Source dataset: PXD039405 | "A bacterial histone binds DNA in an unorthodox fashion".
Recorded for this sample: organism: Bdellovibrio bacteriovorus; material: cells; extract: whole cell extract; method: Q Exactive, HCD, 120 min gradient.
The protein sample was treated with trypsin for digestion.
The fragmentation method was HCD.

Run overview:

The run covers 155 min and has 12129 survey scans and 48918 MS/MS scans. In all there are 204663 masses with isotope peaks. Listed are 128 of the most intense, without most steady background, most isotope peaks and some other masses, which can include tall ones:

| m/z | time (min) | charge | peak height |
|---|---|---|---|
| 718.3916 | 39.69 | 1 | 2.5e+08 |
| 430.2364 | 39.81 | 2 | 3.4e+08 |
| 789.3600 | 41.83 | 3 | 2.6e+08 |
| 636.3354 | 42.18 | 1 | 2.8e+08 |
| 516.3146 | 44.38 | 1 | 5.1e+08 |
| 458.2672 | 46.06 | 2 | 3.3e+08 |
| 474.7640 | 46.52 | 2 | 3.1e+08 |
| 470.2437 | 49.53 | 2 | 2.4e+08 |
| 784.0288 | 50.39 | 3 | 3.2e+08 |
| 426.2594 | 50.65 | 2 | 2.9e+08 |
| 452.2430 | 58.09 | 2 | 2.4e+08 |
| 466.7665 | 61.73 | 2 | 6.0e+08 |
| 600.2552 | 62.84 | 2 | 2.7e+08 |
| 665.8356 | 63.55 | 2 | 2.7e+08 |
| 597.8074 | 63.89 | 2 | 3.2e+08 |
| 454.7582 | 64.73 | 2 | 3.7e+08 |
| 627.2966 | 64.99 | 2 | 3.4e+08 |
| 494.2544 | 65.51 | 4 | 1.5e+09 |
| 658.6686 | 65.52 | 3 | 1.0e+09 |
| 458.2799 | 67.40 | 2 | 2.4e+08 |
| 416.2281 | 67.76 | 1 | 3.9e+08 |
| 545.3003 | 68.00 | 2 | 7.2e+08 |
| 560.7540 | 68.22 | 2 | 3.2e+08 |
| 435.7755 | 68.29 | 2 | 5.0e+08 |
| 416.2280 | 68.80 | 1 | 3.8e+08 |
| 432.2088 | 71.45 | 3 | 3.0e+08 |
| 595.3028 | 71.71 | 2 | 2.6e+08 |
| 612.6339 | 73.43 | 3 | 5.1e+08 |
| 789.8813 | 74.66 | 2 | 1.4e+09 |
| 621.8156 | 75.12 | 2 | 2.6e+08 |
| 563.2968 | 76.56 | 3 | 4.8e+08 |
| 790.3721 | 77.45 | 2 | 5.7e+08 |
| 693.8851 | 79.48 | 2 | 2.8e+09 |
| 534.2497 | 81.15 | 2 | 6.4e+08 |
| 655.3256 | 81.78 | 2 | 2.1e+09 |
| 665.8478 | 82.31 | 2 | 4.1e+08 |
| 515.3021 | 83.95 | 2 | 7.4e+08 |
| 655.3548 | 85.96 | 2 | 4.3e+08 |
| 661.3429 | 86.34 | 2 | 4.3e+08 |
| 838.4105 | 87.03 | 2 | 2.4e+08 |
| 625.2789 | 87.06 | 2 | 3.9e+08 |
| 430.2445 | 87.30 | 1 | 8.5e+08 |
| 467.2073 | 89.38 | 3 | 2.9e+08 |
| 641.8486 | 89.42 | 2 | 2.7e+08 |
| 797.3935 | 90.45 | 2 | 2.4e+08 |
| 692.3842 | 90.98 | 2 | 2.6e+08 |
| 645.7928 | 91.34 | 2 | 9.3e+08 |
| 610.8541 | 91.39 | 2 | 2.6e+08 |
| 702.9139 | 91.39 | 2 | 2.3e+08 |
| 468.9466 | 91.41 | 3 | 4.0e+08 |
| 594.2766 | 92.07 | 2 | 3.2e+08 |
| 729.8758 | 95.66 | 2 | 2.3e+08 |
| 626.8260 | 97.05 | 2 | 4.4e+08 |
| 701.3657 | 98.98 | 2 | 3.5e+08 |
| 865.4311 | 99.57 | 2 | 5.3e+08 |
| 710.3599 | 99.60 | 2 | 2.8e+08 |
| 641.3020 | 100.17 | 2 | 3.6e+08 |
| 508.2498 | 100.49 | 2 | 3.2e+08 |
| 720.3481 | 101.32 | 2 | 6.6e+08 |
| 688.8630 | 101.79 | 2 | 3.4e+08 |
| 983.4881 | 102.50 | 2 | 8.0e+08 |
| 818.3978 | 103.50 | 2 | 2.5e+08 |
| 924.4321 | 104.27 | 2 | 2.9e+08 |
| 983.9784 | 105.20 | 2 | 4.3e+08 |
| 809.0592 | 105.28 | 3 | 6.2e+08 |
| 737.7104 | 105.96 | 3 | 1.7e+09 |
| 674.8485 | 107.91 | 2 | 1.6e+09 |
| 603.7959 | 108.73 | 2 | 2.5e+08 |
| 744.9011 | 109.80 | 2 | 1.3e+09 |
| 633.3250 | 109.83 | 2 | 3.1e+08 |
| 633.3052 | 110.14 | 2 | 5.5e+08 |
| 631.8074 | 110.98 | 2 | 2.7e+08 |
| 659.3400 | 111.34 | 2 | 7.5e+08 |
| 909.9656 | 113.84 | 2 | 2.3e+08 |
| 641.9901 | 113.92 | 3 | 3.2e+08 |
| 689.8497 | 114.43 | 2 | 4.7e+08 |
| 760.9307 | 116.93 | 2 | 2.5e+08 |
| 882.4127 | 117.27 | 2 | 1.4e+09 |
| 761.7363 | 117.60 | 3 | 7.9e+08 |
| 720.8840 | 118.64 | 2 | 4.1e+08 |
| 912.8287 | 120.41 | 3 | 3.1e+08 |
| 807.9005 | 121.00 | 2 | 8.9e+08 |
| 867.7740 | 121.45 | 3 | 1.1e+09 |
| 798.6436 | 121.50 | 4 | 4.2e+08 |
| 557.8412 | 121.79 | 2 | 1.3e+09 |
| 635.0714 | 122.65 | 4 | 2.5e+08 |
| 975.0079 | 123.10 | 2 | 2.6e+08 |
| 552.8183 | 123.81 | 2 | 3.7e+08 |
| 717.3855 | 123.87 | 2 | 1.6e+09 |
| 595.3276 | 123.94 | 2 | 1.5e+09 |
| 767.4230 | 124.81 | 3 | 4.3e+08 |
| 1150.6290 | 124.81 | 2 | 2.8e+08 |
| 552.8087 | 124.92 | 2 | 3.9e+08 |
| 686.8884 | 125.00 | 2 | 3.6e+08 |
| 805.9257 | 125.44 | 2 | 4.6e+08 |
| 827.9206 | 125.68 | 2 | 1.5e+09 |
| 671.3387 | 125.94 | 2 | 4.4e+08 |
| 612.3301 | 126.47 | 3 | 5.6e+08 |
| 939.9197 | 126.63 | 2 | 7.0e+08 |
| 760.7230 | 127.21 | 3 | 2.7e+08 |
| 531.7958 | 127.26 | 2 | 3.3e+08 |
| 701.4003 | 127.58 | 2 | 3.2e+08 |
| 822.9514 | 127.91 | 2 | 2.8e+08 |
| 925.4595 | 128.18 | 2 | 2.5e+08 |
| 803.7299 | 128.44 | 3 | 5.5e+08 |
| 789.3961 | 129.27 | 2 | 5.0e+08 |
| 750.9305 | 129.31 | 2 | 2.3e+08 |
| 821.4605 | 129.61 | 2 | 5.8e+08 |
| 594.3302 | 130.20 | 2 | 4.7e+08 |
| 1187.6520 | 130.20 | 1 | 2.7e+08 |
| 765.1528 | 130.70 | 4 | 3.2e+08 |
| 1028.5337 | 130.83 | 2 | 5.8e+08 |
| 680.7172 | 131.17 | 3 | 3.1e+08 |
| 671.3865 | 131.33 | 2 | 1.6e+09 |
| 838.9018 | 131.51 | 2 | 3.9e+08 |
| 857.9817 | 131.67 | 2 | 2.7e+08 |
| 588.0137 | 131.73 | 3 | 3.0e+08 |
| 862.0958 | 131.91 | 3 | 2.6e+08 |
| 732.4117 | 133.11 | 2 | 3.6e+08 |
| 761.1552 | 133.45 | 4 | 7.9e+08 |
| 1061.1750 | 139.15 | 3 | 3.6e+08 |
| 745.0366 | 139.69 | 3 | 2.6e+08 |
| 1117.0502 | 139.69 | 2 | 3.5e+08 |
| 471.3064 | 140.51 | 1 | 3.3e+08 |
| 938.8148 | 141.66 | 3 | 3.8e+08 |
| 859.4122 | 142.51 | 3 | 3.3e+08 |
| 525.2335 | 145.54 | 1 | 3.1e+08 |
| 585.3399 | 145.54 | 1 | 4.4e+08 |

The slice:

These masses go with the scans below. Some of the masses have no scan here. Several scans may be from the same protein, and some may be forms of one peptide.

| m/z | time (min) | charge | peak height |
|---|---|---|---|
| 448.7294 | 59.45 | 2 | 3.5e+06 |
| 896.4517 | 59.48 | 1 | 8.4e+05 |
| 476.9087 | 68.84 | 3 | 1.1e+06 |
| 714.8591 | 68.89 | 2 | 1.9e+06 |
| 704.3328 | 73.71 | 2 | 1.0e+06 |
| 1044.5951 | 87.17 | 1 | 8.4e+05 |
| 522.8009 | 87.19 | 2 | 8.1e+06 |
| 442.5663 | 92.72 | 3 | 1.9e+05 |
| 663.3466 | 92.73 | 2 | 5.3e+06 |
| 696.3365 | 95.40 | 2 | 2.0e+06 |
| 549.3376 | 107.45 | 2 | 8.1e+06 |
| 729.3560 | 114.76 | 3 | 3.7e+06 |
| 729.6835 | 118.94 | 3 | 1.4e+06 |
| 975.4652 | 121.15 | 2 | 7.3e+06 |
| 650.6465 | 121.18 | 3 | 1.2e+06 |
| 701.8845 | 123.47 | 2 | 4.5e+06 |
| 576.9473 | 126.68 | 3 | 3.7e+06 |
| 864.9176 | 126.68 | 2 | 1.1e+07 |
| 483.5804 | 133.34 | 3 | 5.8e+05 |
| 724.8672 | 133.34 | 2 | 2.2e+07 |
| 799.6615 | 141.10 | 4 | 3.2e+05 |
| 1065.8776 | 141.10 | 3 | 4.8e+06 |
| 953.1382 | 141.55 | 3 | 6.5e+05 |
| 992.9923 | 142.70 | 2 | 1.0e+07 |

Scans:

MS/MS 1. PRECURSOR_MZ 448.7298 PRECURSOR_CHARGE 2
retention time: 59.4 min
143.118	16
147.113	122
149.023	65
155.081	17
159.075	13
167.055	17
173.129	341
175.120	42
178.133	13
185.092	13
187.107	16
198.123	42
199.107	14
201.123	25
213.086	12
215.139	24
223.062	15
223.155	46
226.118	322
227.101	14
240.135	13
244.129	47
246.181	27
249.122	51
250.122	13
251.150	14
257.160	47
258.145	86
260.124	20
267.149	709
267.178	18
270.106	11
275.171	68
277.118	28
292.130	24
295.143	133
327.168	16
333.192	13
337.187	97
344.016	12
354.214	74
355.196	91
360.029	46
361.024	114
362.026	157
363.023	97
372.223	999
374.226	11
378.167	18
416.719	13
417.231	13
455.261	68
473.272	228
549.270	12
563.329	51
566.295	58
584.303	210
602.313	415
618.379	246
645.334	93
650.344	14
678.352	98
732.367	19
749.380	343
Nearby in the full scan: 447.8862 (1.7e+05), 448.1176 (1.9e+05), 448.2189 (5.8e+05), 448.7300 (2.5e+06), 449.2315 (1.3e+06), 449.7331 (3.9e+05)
Possible peptides:
  FFETPQK (confidence 0.99)
Fragment assignments:
m/z 147.113: y1
m/z 275.171: y2
m/z 372.223: y3
m/z 473.272: y4
m/z 602.313: y5
m/z 749.380: y6
m/z 295.143: b2
m/z 257.160: y2-H2O
m/z 258.145: y2-NH3
m/z 354.214: y3-H2O
m/z 355.196: y3-NH3
m/z 455.261: y4-H2O
m/z 584.303: y5-H2O
m/z 267.149: a2
m/z 198.123: int PQ-CO
m/z 199.107: int TP
m/z 226.118: int PQ
m/z 249.122: int FE-CO
m/z 277.118: int FE
m/z 327.168: int TPQ
m/z 378.167: int FET

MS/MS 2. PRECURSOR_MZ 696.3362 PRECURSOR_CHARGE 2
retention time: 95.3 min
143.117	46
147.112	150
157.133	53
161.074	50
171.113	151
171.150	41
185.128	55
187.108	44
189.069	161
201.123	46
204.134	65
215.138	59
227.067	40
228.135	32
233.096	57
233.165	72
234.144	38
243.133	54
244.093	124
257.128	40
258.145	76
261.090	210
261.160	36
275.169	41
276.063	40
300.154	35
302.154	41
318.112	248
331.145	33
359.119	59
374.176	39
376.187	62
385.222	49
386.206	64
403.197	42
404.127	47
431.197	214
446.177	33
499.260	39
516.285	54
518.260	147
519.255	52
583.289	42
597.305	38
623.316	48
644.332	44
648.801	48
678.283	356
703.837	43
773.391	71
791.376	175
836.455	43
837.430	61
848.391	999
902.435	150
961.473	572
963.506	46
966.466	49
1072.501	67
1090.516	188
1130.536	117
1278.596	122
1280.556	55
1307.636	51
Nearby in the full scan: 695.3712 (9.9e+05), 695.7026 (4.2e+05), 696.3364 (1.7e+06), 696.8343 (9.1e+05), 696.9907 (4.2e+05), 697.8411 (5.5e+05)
Possible peptides:
  LGMELGLC(+57.02)DQQK (confidence 0.99)
Fragment assignments:
m/z 147.112: y1
m/z 275.169: y2
m/z 518.260: y4
m/z 678.283: y5
m/z 791.376: y6
m/z 848.391: y7
m/z 961.473: y8
m/z 1090.516: y9
m/z 1278.596: y11
m/z 171.113: b2
m/z 302.154: b3
m/z 431.197: b4
m/z 258.145: y2-NH3
m/z 385.222: y3-H2O
m/z 386.206: y3-NH3
m/z 1072.501: y9-H2O
m/z 583.289: b6-H2O
m/z 143.117: a2
m/z 161.074: int GM-CO
m/z 189.069: int GM
m/z 215.138: int EL-CO
m/z 233.096: int ME-CO
m/z 243.133: int EL
m/z 244.093: int DQ
m/z 261.090: int ME
m/z 276.063: int C(+57.02)D
m/z 300.154: int ELG
m/z 318.112: int GME
m/z 331.145: int GLC(+57.02)
m/z 374.176: int MEL

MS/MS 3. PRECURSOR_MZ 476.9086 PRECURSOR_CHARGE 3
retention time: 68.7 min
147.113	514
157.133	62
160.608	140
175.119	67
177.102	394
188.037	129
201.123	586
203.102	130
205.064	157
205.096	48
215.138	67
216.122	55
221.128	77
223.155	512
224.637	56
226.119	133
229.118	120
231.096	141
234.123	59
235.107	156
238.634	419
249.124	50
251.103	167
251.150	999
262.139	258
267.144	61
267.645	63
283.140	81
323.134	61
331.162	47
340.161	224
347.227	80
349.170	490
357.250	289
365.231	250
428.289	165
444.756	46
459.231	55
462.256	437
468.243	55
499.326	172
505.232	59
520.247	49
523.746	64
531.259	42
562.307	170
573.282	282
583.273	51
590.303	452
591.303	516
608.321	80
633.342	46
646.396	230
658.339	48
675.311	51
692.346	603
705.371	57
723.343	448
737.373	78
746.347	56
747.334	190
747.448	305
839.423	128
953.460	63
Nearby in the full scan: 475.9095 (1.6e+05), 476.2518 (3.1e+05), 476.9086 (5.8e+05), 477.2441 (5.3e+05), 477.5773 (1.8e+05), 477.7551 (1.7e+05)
Possible peptides:
  HLPQGGFTELSDK (confidence 0.99)
Fragment assignments:
m/z 147.113: y1
m/z 262.139: y2
m/z 349.170: y3
m/z 462.256: y4
m/z 591.303: y5
m/z 692.346: y6
m/z 953.460: y9
m/z 251.150: b2
m/z 238.634: b4++
m/z 267.144: b5++
m/z 590.303: b6
m/z 737.373: b7
m/z 331.162: y3-H2O
m/z 459.231: b4-NH3
m/z 573.282: b6-NH3
m/z 223.155: a2
m/z 562.307: a6
m/z 177.102: int GF-CO
m/z 201.123: int LS
m/z 203.102: int TE-CO
m/z 205.096: int GF
m/z 221.128: int FT-CO
m/z 226.119: int PQ
m/z 231.096: int TE
m/z 249.124: int FT
m/z 283.140: int PQG
m/z 340.161: int PQGG

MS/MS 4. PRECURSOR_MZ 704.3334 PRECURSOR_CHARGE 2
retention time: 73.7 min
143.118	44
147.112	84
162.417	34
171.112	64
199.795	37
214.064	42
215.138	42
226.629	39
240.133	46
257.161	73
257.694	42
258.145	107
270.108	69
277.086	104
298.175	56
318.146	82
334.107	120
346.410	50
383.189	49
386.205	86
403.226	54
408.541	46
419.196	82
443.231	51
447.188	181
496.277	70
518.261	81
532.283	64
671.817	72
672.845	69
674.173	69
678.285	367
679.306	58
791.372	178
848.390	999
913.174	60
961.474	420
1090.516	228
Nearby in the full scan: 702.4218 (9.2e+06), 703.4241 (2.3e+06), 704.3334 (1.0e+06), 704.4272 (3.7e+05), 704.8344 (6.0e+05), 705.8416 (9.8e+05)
Against scan 2, the neutral mass is about 15.99 Da heavier. The peaks in common include scan 2's b2, y1, y5, y6, y7, y8 and y9. Moved by the same mass: that scan's b3 to 318.146, b4 to 447.188.
Possible peptides:
  LGM(+15.99)ELGLC(+57.02)DQQK (confidence 0.99)
Fragment assignments:
m/z 147.112: y1
m/z 403.226: y3
m/z 678.285: y5
m/z 791.372: y6
m/z 848.390: y7
m/z 961.474: y8
m/z 1090.516: y9
m/z 171.112: b2
m/z 318.146: b3
m/z 447.188: b4
m/z 257.161: y2-H2O
m/z 258.145: y2-NH3
m/z 386.205: y3-NH3
m/z 383.189: b4-CH4SO
m/z 496.277: b5-CH4SO
m/z 143.118: a2
m/z 419.196: a4
m/z 277.086: int M(+15.99)E
m/z 334.107: int GM(+15.99)E

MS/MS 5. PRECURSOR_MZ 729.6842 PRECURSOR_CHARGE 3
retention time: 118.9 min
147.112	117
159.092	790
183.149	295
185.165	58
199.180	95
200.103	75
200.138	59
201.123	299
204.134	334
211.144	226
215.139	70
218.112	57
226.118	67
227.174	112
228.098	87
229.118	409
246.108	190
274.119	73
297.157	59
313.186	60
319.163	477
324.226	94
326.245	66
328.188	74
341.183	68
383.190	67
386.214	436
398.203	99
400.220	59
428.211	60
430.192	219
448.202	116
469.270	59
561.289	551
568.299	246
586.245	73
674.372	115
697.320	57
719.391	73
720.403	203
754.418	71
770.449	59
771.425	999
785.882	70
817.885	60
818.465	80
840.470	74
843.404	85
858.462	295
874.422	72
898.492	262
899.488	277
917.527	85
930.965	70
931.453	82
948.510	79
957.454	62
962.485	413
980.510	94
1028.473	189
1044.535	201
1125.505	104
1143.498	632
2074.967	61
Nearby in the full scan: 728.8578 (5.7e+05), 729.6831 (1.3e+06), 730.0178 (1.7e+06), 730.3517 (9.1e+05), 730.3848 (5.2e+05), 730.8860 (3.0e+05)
Possible peptides:
  SGTLAEHFNADWSPILEN(+0.98)GK (confidence 0.99)
Fragment assignments:
m/z 147.112: y1
m/z 204.134: y2
m/z 319.163: y3
m/z 448.202: y4
m/z 561.289: y5
m/z 674.372: y6
m/z 771.425: y7
m/z 386.214: y7++
m/z 858.462: y8
m/z 1044.535: y9
m/z 246.108: b3
m/z 843.404: b8
m/z 957.454: b9
m/z 1028.473: b10
m/z 1143.498: b11
m/z 430.192: y4-H2O
m/z 228.098: b3-H2O
m/z 341.183: b4-H2O
m/z 1125.505: b11-H2O
m/z 218.112: a3
m/z 183.149: int PI-CO
m/z 199.180: int IL-CO
m/z 211.144: int PI
m/z 215.139: int TL
m/z 227.174: int IL
m/z 274.119: int WS
m/z 324.226: int PIL
m/z 568.299: int PILEN(+0.98)
m/z 159.092: immonium W

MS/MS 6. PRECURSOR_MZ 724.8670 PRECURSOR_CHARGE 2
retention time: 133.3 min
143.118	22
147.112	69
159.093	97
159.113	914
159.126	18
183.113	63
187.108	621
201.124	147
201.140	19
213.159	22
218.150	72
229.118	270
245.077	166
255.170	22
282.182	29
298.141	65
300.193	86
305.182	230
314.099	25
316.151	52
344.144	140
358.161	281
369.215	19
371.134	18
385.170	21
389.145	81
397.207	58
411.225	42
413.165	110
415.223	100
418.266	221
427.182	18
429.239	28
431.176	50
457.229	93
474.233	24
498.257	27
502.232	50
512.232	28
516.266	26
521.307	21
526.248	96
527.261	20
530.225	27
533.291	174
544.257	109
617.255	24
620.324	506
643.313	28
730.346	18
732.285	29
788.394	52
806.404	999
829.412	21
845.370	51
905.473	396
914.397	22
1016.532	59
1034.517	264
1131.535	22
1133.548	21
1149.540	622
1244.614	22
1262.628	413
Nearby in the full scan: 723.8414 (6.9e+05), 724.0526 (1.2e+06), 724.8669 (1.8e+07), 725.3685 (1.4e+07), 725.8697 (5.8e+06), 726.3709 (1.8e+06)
Possible peptides:
  SVIDEVWSDLSAK (confidence 0.99)
Fragment assignments:
m/z 147.112: y1
m/z 218.150: y2
m/z 305.182: y3
m/z 418.266: y4
m/z 533.291: y5
m/z 620.324: y6
m/z 806.404: y7
m/z 905.473: y8
m/z 1034.517: y9
m/z 1149.540: y10
m/z 1262.628: y11
m/z 187.108: b2
m/z 300.193: b3
m/z 415.223: b4
m/z 544.257: b5
m/z 829.412: b7
m/z 201.124: y2-NH3
m/z 516.266: y5-NH3
m/z 788.394: y7-H2O
m/z 1131.535: y10-H2O
m/z 1244.614: y11-H2O
m/z 282.182: b3-H2O
m/z 397.207: b4-H2O
m/z 526.248: b5-H2O
m/z 159.113: a2
m/z 213.159: int VI
m/z 229.118: int ID
m/z 245.077: int DE
m/z 298.141: int SDL-H2O
m/z 316.151: int SDL
m/z 344.144: int DEV
m/z 358.161: int IDE
m/z 371.134: int WSD-H2O
m/z 389.145: int WSD
m/z 457.229: int VIDE
m/z 502.232: int EVWS
m/z 530.225: int DEVW
m/z 159.093: immonium W

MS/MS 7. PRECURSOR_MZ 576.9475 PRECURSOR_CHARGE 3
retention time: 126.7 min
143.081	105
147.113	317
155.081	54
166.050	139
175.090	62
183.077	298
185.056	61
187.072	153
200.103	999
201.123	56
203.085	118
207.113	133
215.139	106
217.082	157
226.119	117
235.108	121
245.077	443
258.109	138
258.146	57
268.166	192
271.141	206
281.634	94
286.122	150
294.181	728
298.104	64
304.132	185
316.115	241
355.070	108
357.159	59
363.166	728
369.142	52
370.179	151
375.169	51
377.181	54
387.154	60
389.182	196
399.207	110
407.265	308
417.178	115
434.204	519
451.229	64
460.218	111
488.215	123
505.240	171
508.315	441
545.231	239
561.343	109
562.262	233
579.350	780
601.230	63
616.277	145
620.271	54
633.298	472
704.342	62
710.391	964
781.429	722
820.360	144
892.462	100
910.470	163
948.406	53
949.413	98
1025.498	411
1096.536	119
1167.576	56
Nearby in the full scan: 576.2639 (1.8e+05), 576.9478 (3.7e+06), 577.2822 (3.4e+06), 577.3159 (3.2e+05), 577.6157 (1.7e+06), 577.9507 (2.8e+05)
Possible peptides:
  AQYAQAADEAMATLFK (confidence 0.99)
Fragment assignments:
m/z 147.113: y1
m/z 294.181: y2
m/z 407.265: y3
m/z 508.315: y4
m/z 579.350: y5
m/z 710.391: y6
m/z 781.429: y7
m/z 910.470: y8
m/z 1025.498: y9
m/z 1096.536: y10
m/z 1167.576: y11
m/z 200.103: b2
m/z 363.166: b3
m/z 434.204: b4
m/z 562.262: b5
m/z 633.298: b6
m/z 704.342: b7
m/z 948.406: b9
m/z 561.343: y5-H2O
m/z 892.462: y8-H2O
m/z 183.077: b2-NH3
m/z 417.178: b4-NH3
m/z 545.231: b5-NH3
m/z 616.277: b6-NH3
m/z 143.081: int AA
m/z 175.090: int AM-CO
m/z 187.072: int AD
m/z 203.085: int AM
m/z 207.113: int YA-CO
m/z 215.139: int TL
m/z 217.082: int DE-CO
m/z 235.108: int YA
m/z 245.077: int DE
m/z 258.109: int AAD
m/z 271.141: int AQA
m/z 286.122: int MAT-H2O
m/z 298.104: int ADE-H2O
m/z 304.132: int MAT
m/z 316.115: int ADE
m/z 375.169: int AMAT
m/z 387.154: int AADE

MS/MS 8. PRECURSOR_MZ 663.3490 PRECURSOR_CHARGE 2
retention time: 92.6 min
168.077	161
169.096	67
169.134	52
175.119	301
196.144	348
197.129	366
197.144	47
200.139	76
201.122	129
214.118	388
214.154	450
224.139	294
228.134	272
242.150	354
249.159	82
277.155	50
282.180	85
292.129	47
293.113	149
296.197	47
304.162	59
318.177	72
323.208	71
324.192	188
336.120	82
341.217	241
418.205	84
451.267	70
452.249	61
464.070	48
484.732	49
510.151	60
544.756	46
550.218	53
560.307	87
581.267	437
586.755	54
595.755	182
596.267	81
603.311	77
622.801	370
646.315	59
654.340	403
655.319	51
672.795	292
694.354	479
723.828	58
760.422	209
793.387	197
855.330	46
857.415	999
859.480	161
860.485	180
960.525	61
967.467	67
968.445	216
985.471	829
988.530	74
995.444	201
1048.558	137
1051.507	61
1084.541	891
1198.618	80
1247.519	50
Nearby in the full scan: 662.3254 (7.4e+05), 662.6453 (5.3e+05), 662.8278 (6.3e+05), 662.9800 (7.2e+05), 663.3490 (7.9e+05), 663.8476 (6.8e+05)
Possible peptides:
  QLVQYLYNER (confidence 0.99)
Fragment assignments:
m/z 175.119: y1
m/z 304.162: y2
m/z 418.205: y3
m/z 581.267: y4
m/z 694.354: y5
m/z 857.415: y6
m/z 985.471: y7
m/z 1084.541: y8
m/z 242.150: b2
m/z 341.217: b3
m/z 967.467: y7-H2O
m/z 968.445: y7-NH3
m/z 224.139: b2-H2O
m/z 323.208: b3-H2O
m/z 324.192: b3-NH3
m/z 451.267: b4-H2O
m/z 452.249: b4-NH3
m/z 214.154: a2
m/z 654.340: precursor-H2O++
m/z 200.139: int VQ-CO
m/z 228.134: int VQ
m/z 249.159: int YL-CO
m/z 277.155: int YL
m/z 292.129: int QY
Further peaks fit a co-eluting peptide: DGYEVTVEINGK (2+, m/z 662.33): y3 318.177, b3 336.120, y5 560.307, y7 760.422, y9 988.530

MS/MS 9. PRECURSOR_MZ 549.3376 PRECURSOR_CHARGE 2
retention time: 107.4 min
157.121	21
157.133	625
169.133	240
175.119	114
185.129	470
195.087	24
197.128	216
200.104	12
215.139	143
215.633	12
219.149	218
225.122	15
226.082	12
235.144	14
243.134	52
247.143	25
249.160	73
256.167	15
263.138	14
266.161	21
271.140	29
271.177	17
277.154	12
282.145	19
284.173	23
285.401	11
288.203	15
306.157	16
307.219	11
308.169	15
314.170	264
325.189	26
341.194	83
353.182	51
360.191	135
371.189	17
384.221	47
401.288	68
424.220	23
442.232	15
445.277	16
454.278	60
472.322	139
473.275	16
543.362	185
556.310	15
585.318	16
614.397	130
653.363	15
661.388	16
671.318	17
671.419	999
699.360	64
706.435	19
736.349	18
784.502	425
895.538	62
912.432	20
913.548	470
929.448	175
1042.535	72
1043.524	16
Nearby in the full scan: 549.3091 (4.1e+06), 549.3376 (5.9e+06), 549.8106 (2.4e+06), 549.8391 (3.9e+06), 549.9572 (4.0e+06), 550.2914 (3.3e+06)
Possible peptides:
  AIEIGAAALIR (confidence 0.99)
Fragment assignments:
m/z 175.119: y1
m/z 288.203: y2
m/z 401.288: y3
m/z 472.322: y4
m/z 543.362: y5
m/z 614.397: y6
m/z 671.419: y7
m/z 784.502: y8
m/z 913.548: y9
m/z 185.129: b2
m/z 314.170: b3
m/z 271.177: y2-NH3
m/z 895.538: y9-H2O
m/z 157.133: a2
m/z 200.104: int GAA
m/z 215.139: int IE-CO
m/z 225.122: int IE-H2O
m/z 243.134: int IE
m/z 256.167: int AAL
m/z 271.140: int GAAA
Further peaks fit a co-eluting peptide: FVPVYITENMIGHK (3+, m/z 549.96): b2 247.143, y2 284.173, y3 341.194, y4 454.278, y5 585.318, y6 699.360, y8 929.448, y9 1042.535

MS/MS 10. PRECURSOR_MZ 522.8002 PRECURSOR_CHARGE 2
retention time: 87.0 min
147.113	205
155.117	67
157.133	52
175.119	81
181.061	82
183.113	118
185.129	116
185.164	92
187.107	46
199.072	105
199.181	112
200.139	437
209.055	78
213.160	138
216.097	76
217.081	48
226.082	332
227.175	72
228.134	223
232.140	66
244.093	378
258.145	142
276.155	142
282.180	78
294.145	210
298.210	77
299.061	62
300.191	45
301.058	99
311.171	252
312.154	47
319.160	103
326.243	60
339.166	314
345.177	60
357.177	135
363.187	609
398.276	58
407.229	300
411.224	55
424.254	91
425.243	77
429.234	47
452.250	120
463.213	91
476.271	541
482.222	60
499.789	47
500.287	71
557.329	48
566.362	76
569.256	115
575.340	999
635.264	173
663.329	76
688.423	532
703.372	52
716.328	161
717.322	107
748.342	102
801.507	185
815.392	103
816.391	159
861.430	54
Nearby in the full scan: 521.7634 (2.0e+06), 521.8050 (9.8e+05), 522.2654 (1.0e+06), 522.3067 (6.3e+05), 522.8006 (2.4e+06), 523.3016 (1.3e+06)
Possible peptides:
  ENLIVLSEK (confidence 0.99)
Fragment assignments:
m/z 147.113: y1
m/z 276.155: y2
m/z 363.187: y3
m/z 476.271: y4
m/z 575.340: y5
m/z 688.423: y6
m/z 801.507: y7
m/z 244.093: b2
m/z 357.177: b3
m/z 258.145: y2-H2O
m/z 345.177: y3-H2O
m/z 557.329: y5-H2O
m/z 226.082: b2-H2O
m/z 339.166: b3-H2O
m/z 452.250: b4-H2O
m/z 216.097: a2
m/z 185.164: int IV-CO
m/z 199.072: int SE-H2O
m/z 199.181: int LI-CO
m/z 213.160: int IV
m/z 217.081: int SE
m/z 227.175: int LI
m/z 282.180: int VLS-H2O
m/z 300.191: int VLS
m/z 326.243: int LIV
m/z 429.234: int VLSE
Further peaks fit a co-eluting peptide: NLVFSYGDK (2+, m/z 521.77): b2 228.134, y3 319.160, y4 482.222, y5 569.256, y6 716.328, y7 815.392

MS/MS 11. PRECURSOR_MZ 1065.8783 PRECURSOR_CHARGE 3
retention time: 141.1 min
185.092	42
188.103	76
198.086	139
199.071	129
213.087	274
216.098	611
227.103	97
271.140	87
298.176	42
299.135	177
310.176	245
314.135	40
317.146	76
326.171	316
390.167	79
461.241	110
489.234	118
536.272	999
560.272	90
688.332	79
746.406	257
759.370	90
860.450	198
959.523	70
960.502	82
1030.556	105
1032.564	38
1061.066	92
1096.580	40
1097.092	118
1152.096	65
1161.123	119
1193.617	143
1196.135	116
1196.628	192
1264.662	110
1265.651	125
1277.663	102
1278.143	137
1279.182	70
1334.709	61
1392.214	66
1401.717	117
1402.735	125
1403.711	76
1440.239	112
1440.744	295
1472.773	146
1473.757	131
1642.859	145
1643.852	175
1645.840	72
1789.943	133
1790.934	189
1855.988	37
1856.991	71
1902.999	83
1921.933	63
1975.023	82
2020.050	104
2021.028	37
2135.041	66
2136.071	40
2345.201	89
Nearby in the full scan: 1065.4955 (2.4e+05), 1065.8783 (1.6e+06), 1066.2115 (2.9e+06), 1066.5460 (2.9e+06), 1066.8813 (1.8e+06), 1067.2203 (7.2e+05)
Possible peptides:
  NTTPDLYAQAFALFGLAHAYAVNPLPEYK (confidence 0.99)
Fragment assignments:
m/z 310.176: y2
m/z 536.272: y4
m/z 746.406: y6
m/z 860.450: y7
m/z 959.523: y8
m/z 1030.556: y9
m/z 1193.617: y10
m/z 1264.662: y11
m/z 1401.717: y12
m/z 1472.773: y13
m/z 1642.859: y15
m/z 1789.943: y16
m/z 1902.999: y17
m/z 1061.066: y19++
m/z 1096.580: y20++
m/z 1196.135: y22++
m/z 1277.663: y23++
m/z 1440.239: y26++
m/z 960.502: y26+++
m/z 216.098: b2
m/z 317.146: b3
m/z 1152.096: y21-NH3++
m/z 198.086: b2-H2O
m/z 199.071: b2-NH3
m/z 299.135: b3-H2O
m/z 188.103: a2
m/z 185.092: int PD-CO
m/z 213.087: int PD
m/z 227.103: int PE
m/z 271.140: int AQA
m/z 314.135: int TPD
m/z 326.171: int PDL
m/z 390.167: int PEY
m/z 489.234: int PDLY
m/z 560.272: int PDLYA
m/z 688.332: int PDLYAQ
m/z 1196.628: y22++ isotope
m/z 1440.744: y26++ isotope
m/z 1643.852: y15 isotope
m/z 1790.934: y16 isotope

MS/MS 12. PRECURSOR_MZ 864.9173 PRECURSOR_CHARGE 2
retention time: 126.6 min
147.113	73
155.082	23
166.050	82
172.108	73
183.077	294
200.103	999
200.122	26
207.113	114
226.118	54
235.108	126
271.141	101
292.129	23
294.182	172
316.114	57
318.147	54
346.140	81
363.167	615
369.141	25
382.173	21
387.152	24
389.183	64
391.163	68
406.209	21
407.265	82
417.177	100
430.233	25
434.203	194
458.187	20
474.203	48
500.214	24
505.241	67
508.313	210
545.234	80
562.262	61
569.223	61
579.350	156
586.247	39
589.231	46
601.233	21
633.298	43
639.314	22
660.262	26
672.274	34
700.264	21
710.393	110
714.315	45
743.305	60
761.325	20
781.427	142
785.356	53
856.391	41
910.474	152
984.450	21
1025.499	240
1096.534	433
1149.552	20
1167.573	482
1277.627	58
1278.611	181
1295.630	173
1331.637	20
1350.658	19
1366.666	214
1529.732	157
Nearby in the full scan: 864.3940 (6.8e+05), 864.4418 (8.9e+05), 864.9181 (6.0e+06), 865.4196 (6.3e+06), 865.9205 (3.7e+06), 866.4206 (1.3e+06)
The same neutral mass as scan 7, in a different charge state and at about the same time. Shared peaks include that scan's y4, y5, y6, y7, y8, y9, y10 and y11.
Possible peptides:
  AQYAQAADEAMATLFK (confidence 0.99)
Fragment assignments:
m/z 147.113: y1
m/z 294.182: y2
m/z 407.265: y3
m/z 508.313: y4
m/z 579.350: y5
m/z 710.393: y6
m/z 781.427: y7
m/z 910.474: y8
m/z 1025.499: y9
m/z 1096.534: y10
m/z 1167.573: y11
m/z 1295.630: y12
m/z 1366.666: y13
m/z 1529.732: y14
m/z 200.103: b2
m/z 363.167: b3
m/z 434.203: b4
m/z 562.262: b5
m/z 633.298: b6
m/z 1149.552: y11-H2O
m/z 1277.627: y12-H2O
m/z 1278.611: y12-NH3
m/z 639.314: y12-H2O++
m/z 183.077: b2-NH3
m/z 346.140: b3-NH3
m/z 417.177: b4-NH3
m/z 545.234: b5-NH3
m/z 172.108: a2
m/z 406.209: a4
m/z 207.113: int YA-CO
m/z 235.108: int YA
m/z 271.141: int AQA
m/z 292.129: int QY
m/z 316.114: int ADE
m/z 387.152: int AADE

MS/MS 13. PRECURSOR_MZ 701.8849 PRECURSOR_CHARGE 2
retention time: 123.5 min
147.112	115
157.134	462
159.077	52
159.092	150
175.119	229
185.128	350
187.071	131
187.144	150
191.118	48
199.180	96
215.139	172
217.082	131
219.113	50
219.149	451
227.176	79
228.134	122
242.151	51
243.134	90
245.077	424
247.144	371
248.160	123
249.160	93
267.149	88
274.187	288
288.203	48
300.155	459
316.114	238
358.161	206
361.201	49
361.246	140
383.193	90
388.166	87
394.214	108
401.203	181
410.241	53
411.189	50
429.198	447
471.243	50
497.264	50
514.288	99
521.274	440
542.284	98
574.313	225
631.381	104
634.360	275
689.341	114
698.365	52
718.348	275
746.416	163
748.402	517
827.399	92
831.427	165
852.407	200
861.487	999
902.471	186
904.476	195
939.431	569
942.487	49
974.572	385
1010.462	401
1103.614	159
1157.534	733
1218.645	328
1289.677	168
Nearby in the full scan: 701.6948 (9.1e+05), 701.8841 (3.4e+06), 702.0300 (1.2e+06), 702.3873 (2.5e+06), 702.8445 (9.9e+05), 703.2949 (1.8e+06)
Possible peptides:
  LADEILNLC(+57.02)LTK (confidence 0.99)
Fragment assignments:
m/z 147.112: y1
m/z 248.160: y2
m/z 361.246: y3
m/z 521.274: y4
m/z 634.360: y5
m/z 748.402: y6
m/z 861.487: y7
m/z 974.572: y8
m/z 1103.614: y9
m/z 1218.645: y10
m/z 1289.677: y11
m/z 185.128: b2
m/z 300.155: b3
m/z 429.198: b4
m/z 542.284: b5
m/z 411.189: b4-H2O
m/z 157.134: a2
m/z 401.203: a4
m/z 514.288: a5
m/z 159.077: int AD-CO
m/z 187.071: int AD
m/z 187.144: int LT-CO
m/z 199.180: int IL-CO
m/z 215.139: int LT
m/z 217.082: int DE-CO
m/z 227.176: int IL
m/z 228.134: int LN
m/z 243.134: int EI
m/z 245.077: int DE
m/z 316.114: int ADE
m/z 358.161: int DEI
m/z 388.166: int NLC(+57.02)
m/z 471.243: int DEIL
Further peaks fit a co-eluting peptide: VFFASYDNVWR (2+, m/z 702.34): y1 175.119, b2 247.144, y2 361.201, b3 394.214, y4 574.313, y5 689.341, y7 939.431, y8 1010.462, y9 1157.534

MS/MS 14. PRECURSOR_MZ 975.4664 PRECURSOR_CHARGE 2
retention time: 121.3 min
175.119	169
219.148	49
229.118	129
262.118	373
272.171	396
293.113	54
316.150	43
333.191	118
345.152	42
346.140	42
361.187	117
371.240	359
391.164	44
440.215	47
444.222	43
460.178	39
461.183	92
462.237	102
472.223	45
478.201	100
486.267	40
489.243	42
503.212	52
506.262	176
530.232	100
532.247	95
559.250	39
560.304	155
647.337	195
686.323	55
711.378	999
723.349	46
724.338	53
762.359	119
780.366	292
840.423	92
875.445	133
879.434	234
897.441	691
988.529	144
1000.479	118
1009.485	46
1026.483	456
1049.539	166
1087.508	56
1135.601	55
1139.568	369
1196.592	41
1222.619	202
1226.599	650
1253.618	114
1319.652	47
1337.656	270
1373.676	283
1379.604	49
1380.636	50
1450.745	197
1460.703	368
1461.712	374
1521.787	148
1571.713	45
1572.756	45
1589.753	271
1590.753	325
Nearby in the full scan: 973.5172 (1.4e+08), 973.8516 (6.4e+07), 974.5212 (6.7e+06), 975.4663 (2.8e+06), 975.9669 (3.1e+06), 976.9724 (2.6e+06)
Possible peptides:
  GGFVESFSLEGEPQDVPR (confidence 0.99)
Fragment assignments:
m/z 175.119: y1
m/z 272.171: y2
m/z 371.240: y3
m/z 486.267: y4
m/z 711.378: y6
m/z 840.423: y7
m/z 897.441: y8
m/z 1026.483: y9
m/z 1139.568: y10
m/z 1226.599: y11
m/z 1373.676: y12
m/z 1460.703: y13
m/z 1589.753: y14
m/z 262.118: b3
m/z 361.187: b4
m/z 879.434: y8-H2O
m/z 472.223: b5-H2O
m/z 559.250: b6-H2O
m/z 333.191: a4
m/z 229.118: int VE
m/z 316.150: int VES
m/z 440.215: int PQDV
m/z 1461.712: y13 isotope
m/z 1590.753: y14 isotope

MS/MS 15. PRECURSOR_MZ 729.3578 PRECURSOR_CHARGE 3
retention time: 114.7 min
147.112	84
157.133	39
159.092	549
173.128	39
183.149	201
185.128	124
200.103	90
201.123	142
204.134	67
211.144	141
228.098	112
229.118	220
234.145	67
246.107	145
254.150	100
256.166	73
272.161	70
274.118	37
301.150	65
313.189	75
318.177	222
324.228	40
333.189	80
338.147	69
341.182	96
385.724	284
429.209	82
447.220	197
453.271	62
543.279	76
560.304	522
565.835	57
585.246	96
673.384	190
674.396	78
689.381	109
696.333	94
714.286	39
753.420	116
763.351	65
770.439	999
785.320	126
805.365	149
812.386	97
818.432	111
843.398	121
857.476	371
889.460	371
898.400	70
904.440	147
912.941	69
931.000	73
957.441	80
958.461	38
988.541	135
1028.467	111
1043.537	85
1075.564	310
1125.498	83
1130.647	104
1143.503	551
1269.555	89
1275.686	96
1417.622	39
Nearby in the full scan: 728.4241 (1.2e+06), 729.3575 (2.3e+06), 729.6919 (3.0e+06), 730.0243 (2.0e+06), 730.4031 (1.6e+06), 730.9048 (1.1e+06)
Against scan 5, this peptide measures about 0.98 Da lighter. Shared peaks include that scan's b3, b8, b9, b10, b11, y1 and y2. Moved by the same mass: that scan's y3 to 318.177, y4 to 447.220, y5 to 560.304, y6 to 673.384, y7 to 770.439.
Possible peptides:
  SGTLAEHFNADWSPILENGK (confidence 0.99)
Fragment assignments:
m/z 147.112: y1
m/z 204.134: y2
m/z 318.177: y3
m/z 447.220: y4
m/z 560.304: y5
m/z 673.384: y6
m/z 770.439: y7
m/z 385.724: y7++
m/z 857.476: y8
m/z 246.107: b3
m/z 696.333: b7
m/z 843.398: b8
m/z 957.441: b9
m/z 1028.467: b10
m/z 1143.503: b11
m/z 301.150: y3-NH3
m/z 429.209: y4-H2O
m/z 543.279: y5-NH3
m/z 753.420: y7-NH3
m/z 228.098: b3-H2O
m/z 341.182: b4-H2O
m/z 1125.498: b11-H2O
m/z 805.365: b15-NH3++
m/z 157.133: int LA-CO
m/z 183.149: int PI-CO
m/z 185.128: int LA
m/z 211.144: int PI
m/z 254.150: int GTL-H2O
m/z 272.161: int GTL
m/z 274.118: int WS
m/z 324.228: int PIL
m/z 338.147: int AEH
m/z 453.271: int PILE
m/z 159.092: immonium W

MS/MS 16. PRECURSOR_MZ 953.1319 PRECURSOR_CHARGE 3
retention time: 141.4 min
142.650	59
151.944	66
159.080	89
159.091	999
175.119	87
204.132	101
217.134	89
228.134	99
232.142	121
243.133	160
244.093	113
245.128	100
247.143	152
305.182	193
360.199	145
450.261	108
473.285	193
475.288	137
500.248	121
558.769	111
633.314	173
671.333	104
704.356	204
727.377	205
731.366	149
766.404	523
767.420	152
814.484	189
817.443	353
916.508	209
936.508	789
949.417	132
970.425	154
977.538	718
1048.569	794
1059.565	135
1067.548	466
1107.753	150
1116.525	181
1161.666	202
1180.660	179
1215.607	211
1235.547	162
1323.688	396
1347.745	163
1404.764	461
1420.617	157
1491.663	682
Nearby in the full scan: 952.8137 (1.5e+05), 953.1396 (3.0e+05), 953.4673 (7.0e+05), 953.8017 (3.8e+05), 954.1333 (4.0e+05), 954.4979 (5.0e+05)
Possible peptides:
  FVFEPGHQYEWAWLMGLYQGLTGK (confidence 0.90)
Fragment assignments:
m/z 204.132: y2
m/z 305.182: y3
m/z 475.288: y5
m/z 766.404: y7
m/z 936.508: y9
m/z 1067.548: y10
m/z 247.143: b2
m/z 1420.617: b11
m/z 1491.663: b12
m/z 159.091: immonium W

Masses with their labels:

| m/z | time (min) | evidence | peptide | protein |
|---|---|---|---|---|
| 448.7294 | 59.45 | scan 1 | FFETPQK | manA |
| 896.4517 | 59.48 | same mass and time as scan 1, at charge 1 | FFETPQK | manA |
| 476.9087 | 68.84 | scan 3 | HLPQGGFTELSDK | manA |
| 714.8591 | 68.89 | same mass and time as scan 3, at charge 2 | HLPQGGFTELSDK | manA |
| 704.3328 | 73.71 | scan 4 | LGM(+15.99)ELGLC(+57.02)DQQK | manA |
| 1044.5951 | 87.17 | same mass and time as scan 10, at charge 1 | ENLIVLSEK | manA |
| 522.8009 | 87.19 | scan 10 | ENLIVLSEK | manA |
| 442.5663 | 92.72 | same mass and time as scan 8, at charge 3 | QLVQYLYNER | manA |
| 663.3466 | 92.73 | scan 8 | QLVQYLYNER | manA |
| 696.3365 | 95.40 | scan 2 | LGMELGLC(+57.02)DQQK | manA |
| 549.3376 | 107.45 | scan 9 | AIEIGAAALIR | manA |
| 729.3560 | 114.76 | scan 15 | SGTLAEHFNADWSPILENGK | manA |
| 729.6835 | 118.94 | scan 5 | SGTLAEHFNADWSPILEN(+0.98)GK | manA |
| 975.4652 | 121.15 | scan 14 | GGFVESFSLEGEPQDVPR | manA |
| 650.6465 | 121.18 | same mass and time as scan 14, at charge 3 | GGFVESFSLEGEPQDVPR | manA |
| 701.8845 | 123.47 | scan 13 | LADEILNLC(+57.02)LTK | manA |
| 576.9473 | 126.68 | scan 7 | AQYAQAADEAMATLFK | manA |
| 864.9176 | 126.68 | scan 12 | AQYAQAADEAMATLFK | manA |
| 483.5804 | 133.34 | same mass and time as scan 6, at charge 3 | SVIDEVWSDLSAK | manA |
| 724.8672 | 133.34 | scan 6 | SVIDEVWSDLSAK | manA |
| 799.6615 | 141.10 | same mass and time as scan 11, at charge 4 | NTTPDLYAQAFALFGLAHAYAVNPLPEYK | manA |
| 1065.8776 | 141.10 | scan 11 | NTTPDLYAQAFALFGLAHAYAVNPLPEYK | manA |
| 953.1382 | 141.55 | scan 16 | FVFEPGHQYEWAWLMGLYQGLTGK | manA |
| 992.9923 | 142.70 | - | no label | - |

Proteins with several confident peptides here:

- Scans 1, 2, 3, 4, 5, 6, 7, 8, 9, 10, 11, 12, 13, 14, 15 and 16: 13 peptides of Mannose-6-phosphate isomerase (manA, Q6MJ64). These scans cover residues 27-44, 58-69, 73-83, 104-132, 137-159, 190-201, 207-250, 257-265, 274-286 and 314-336 of its 376 residues.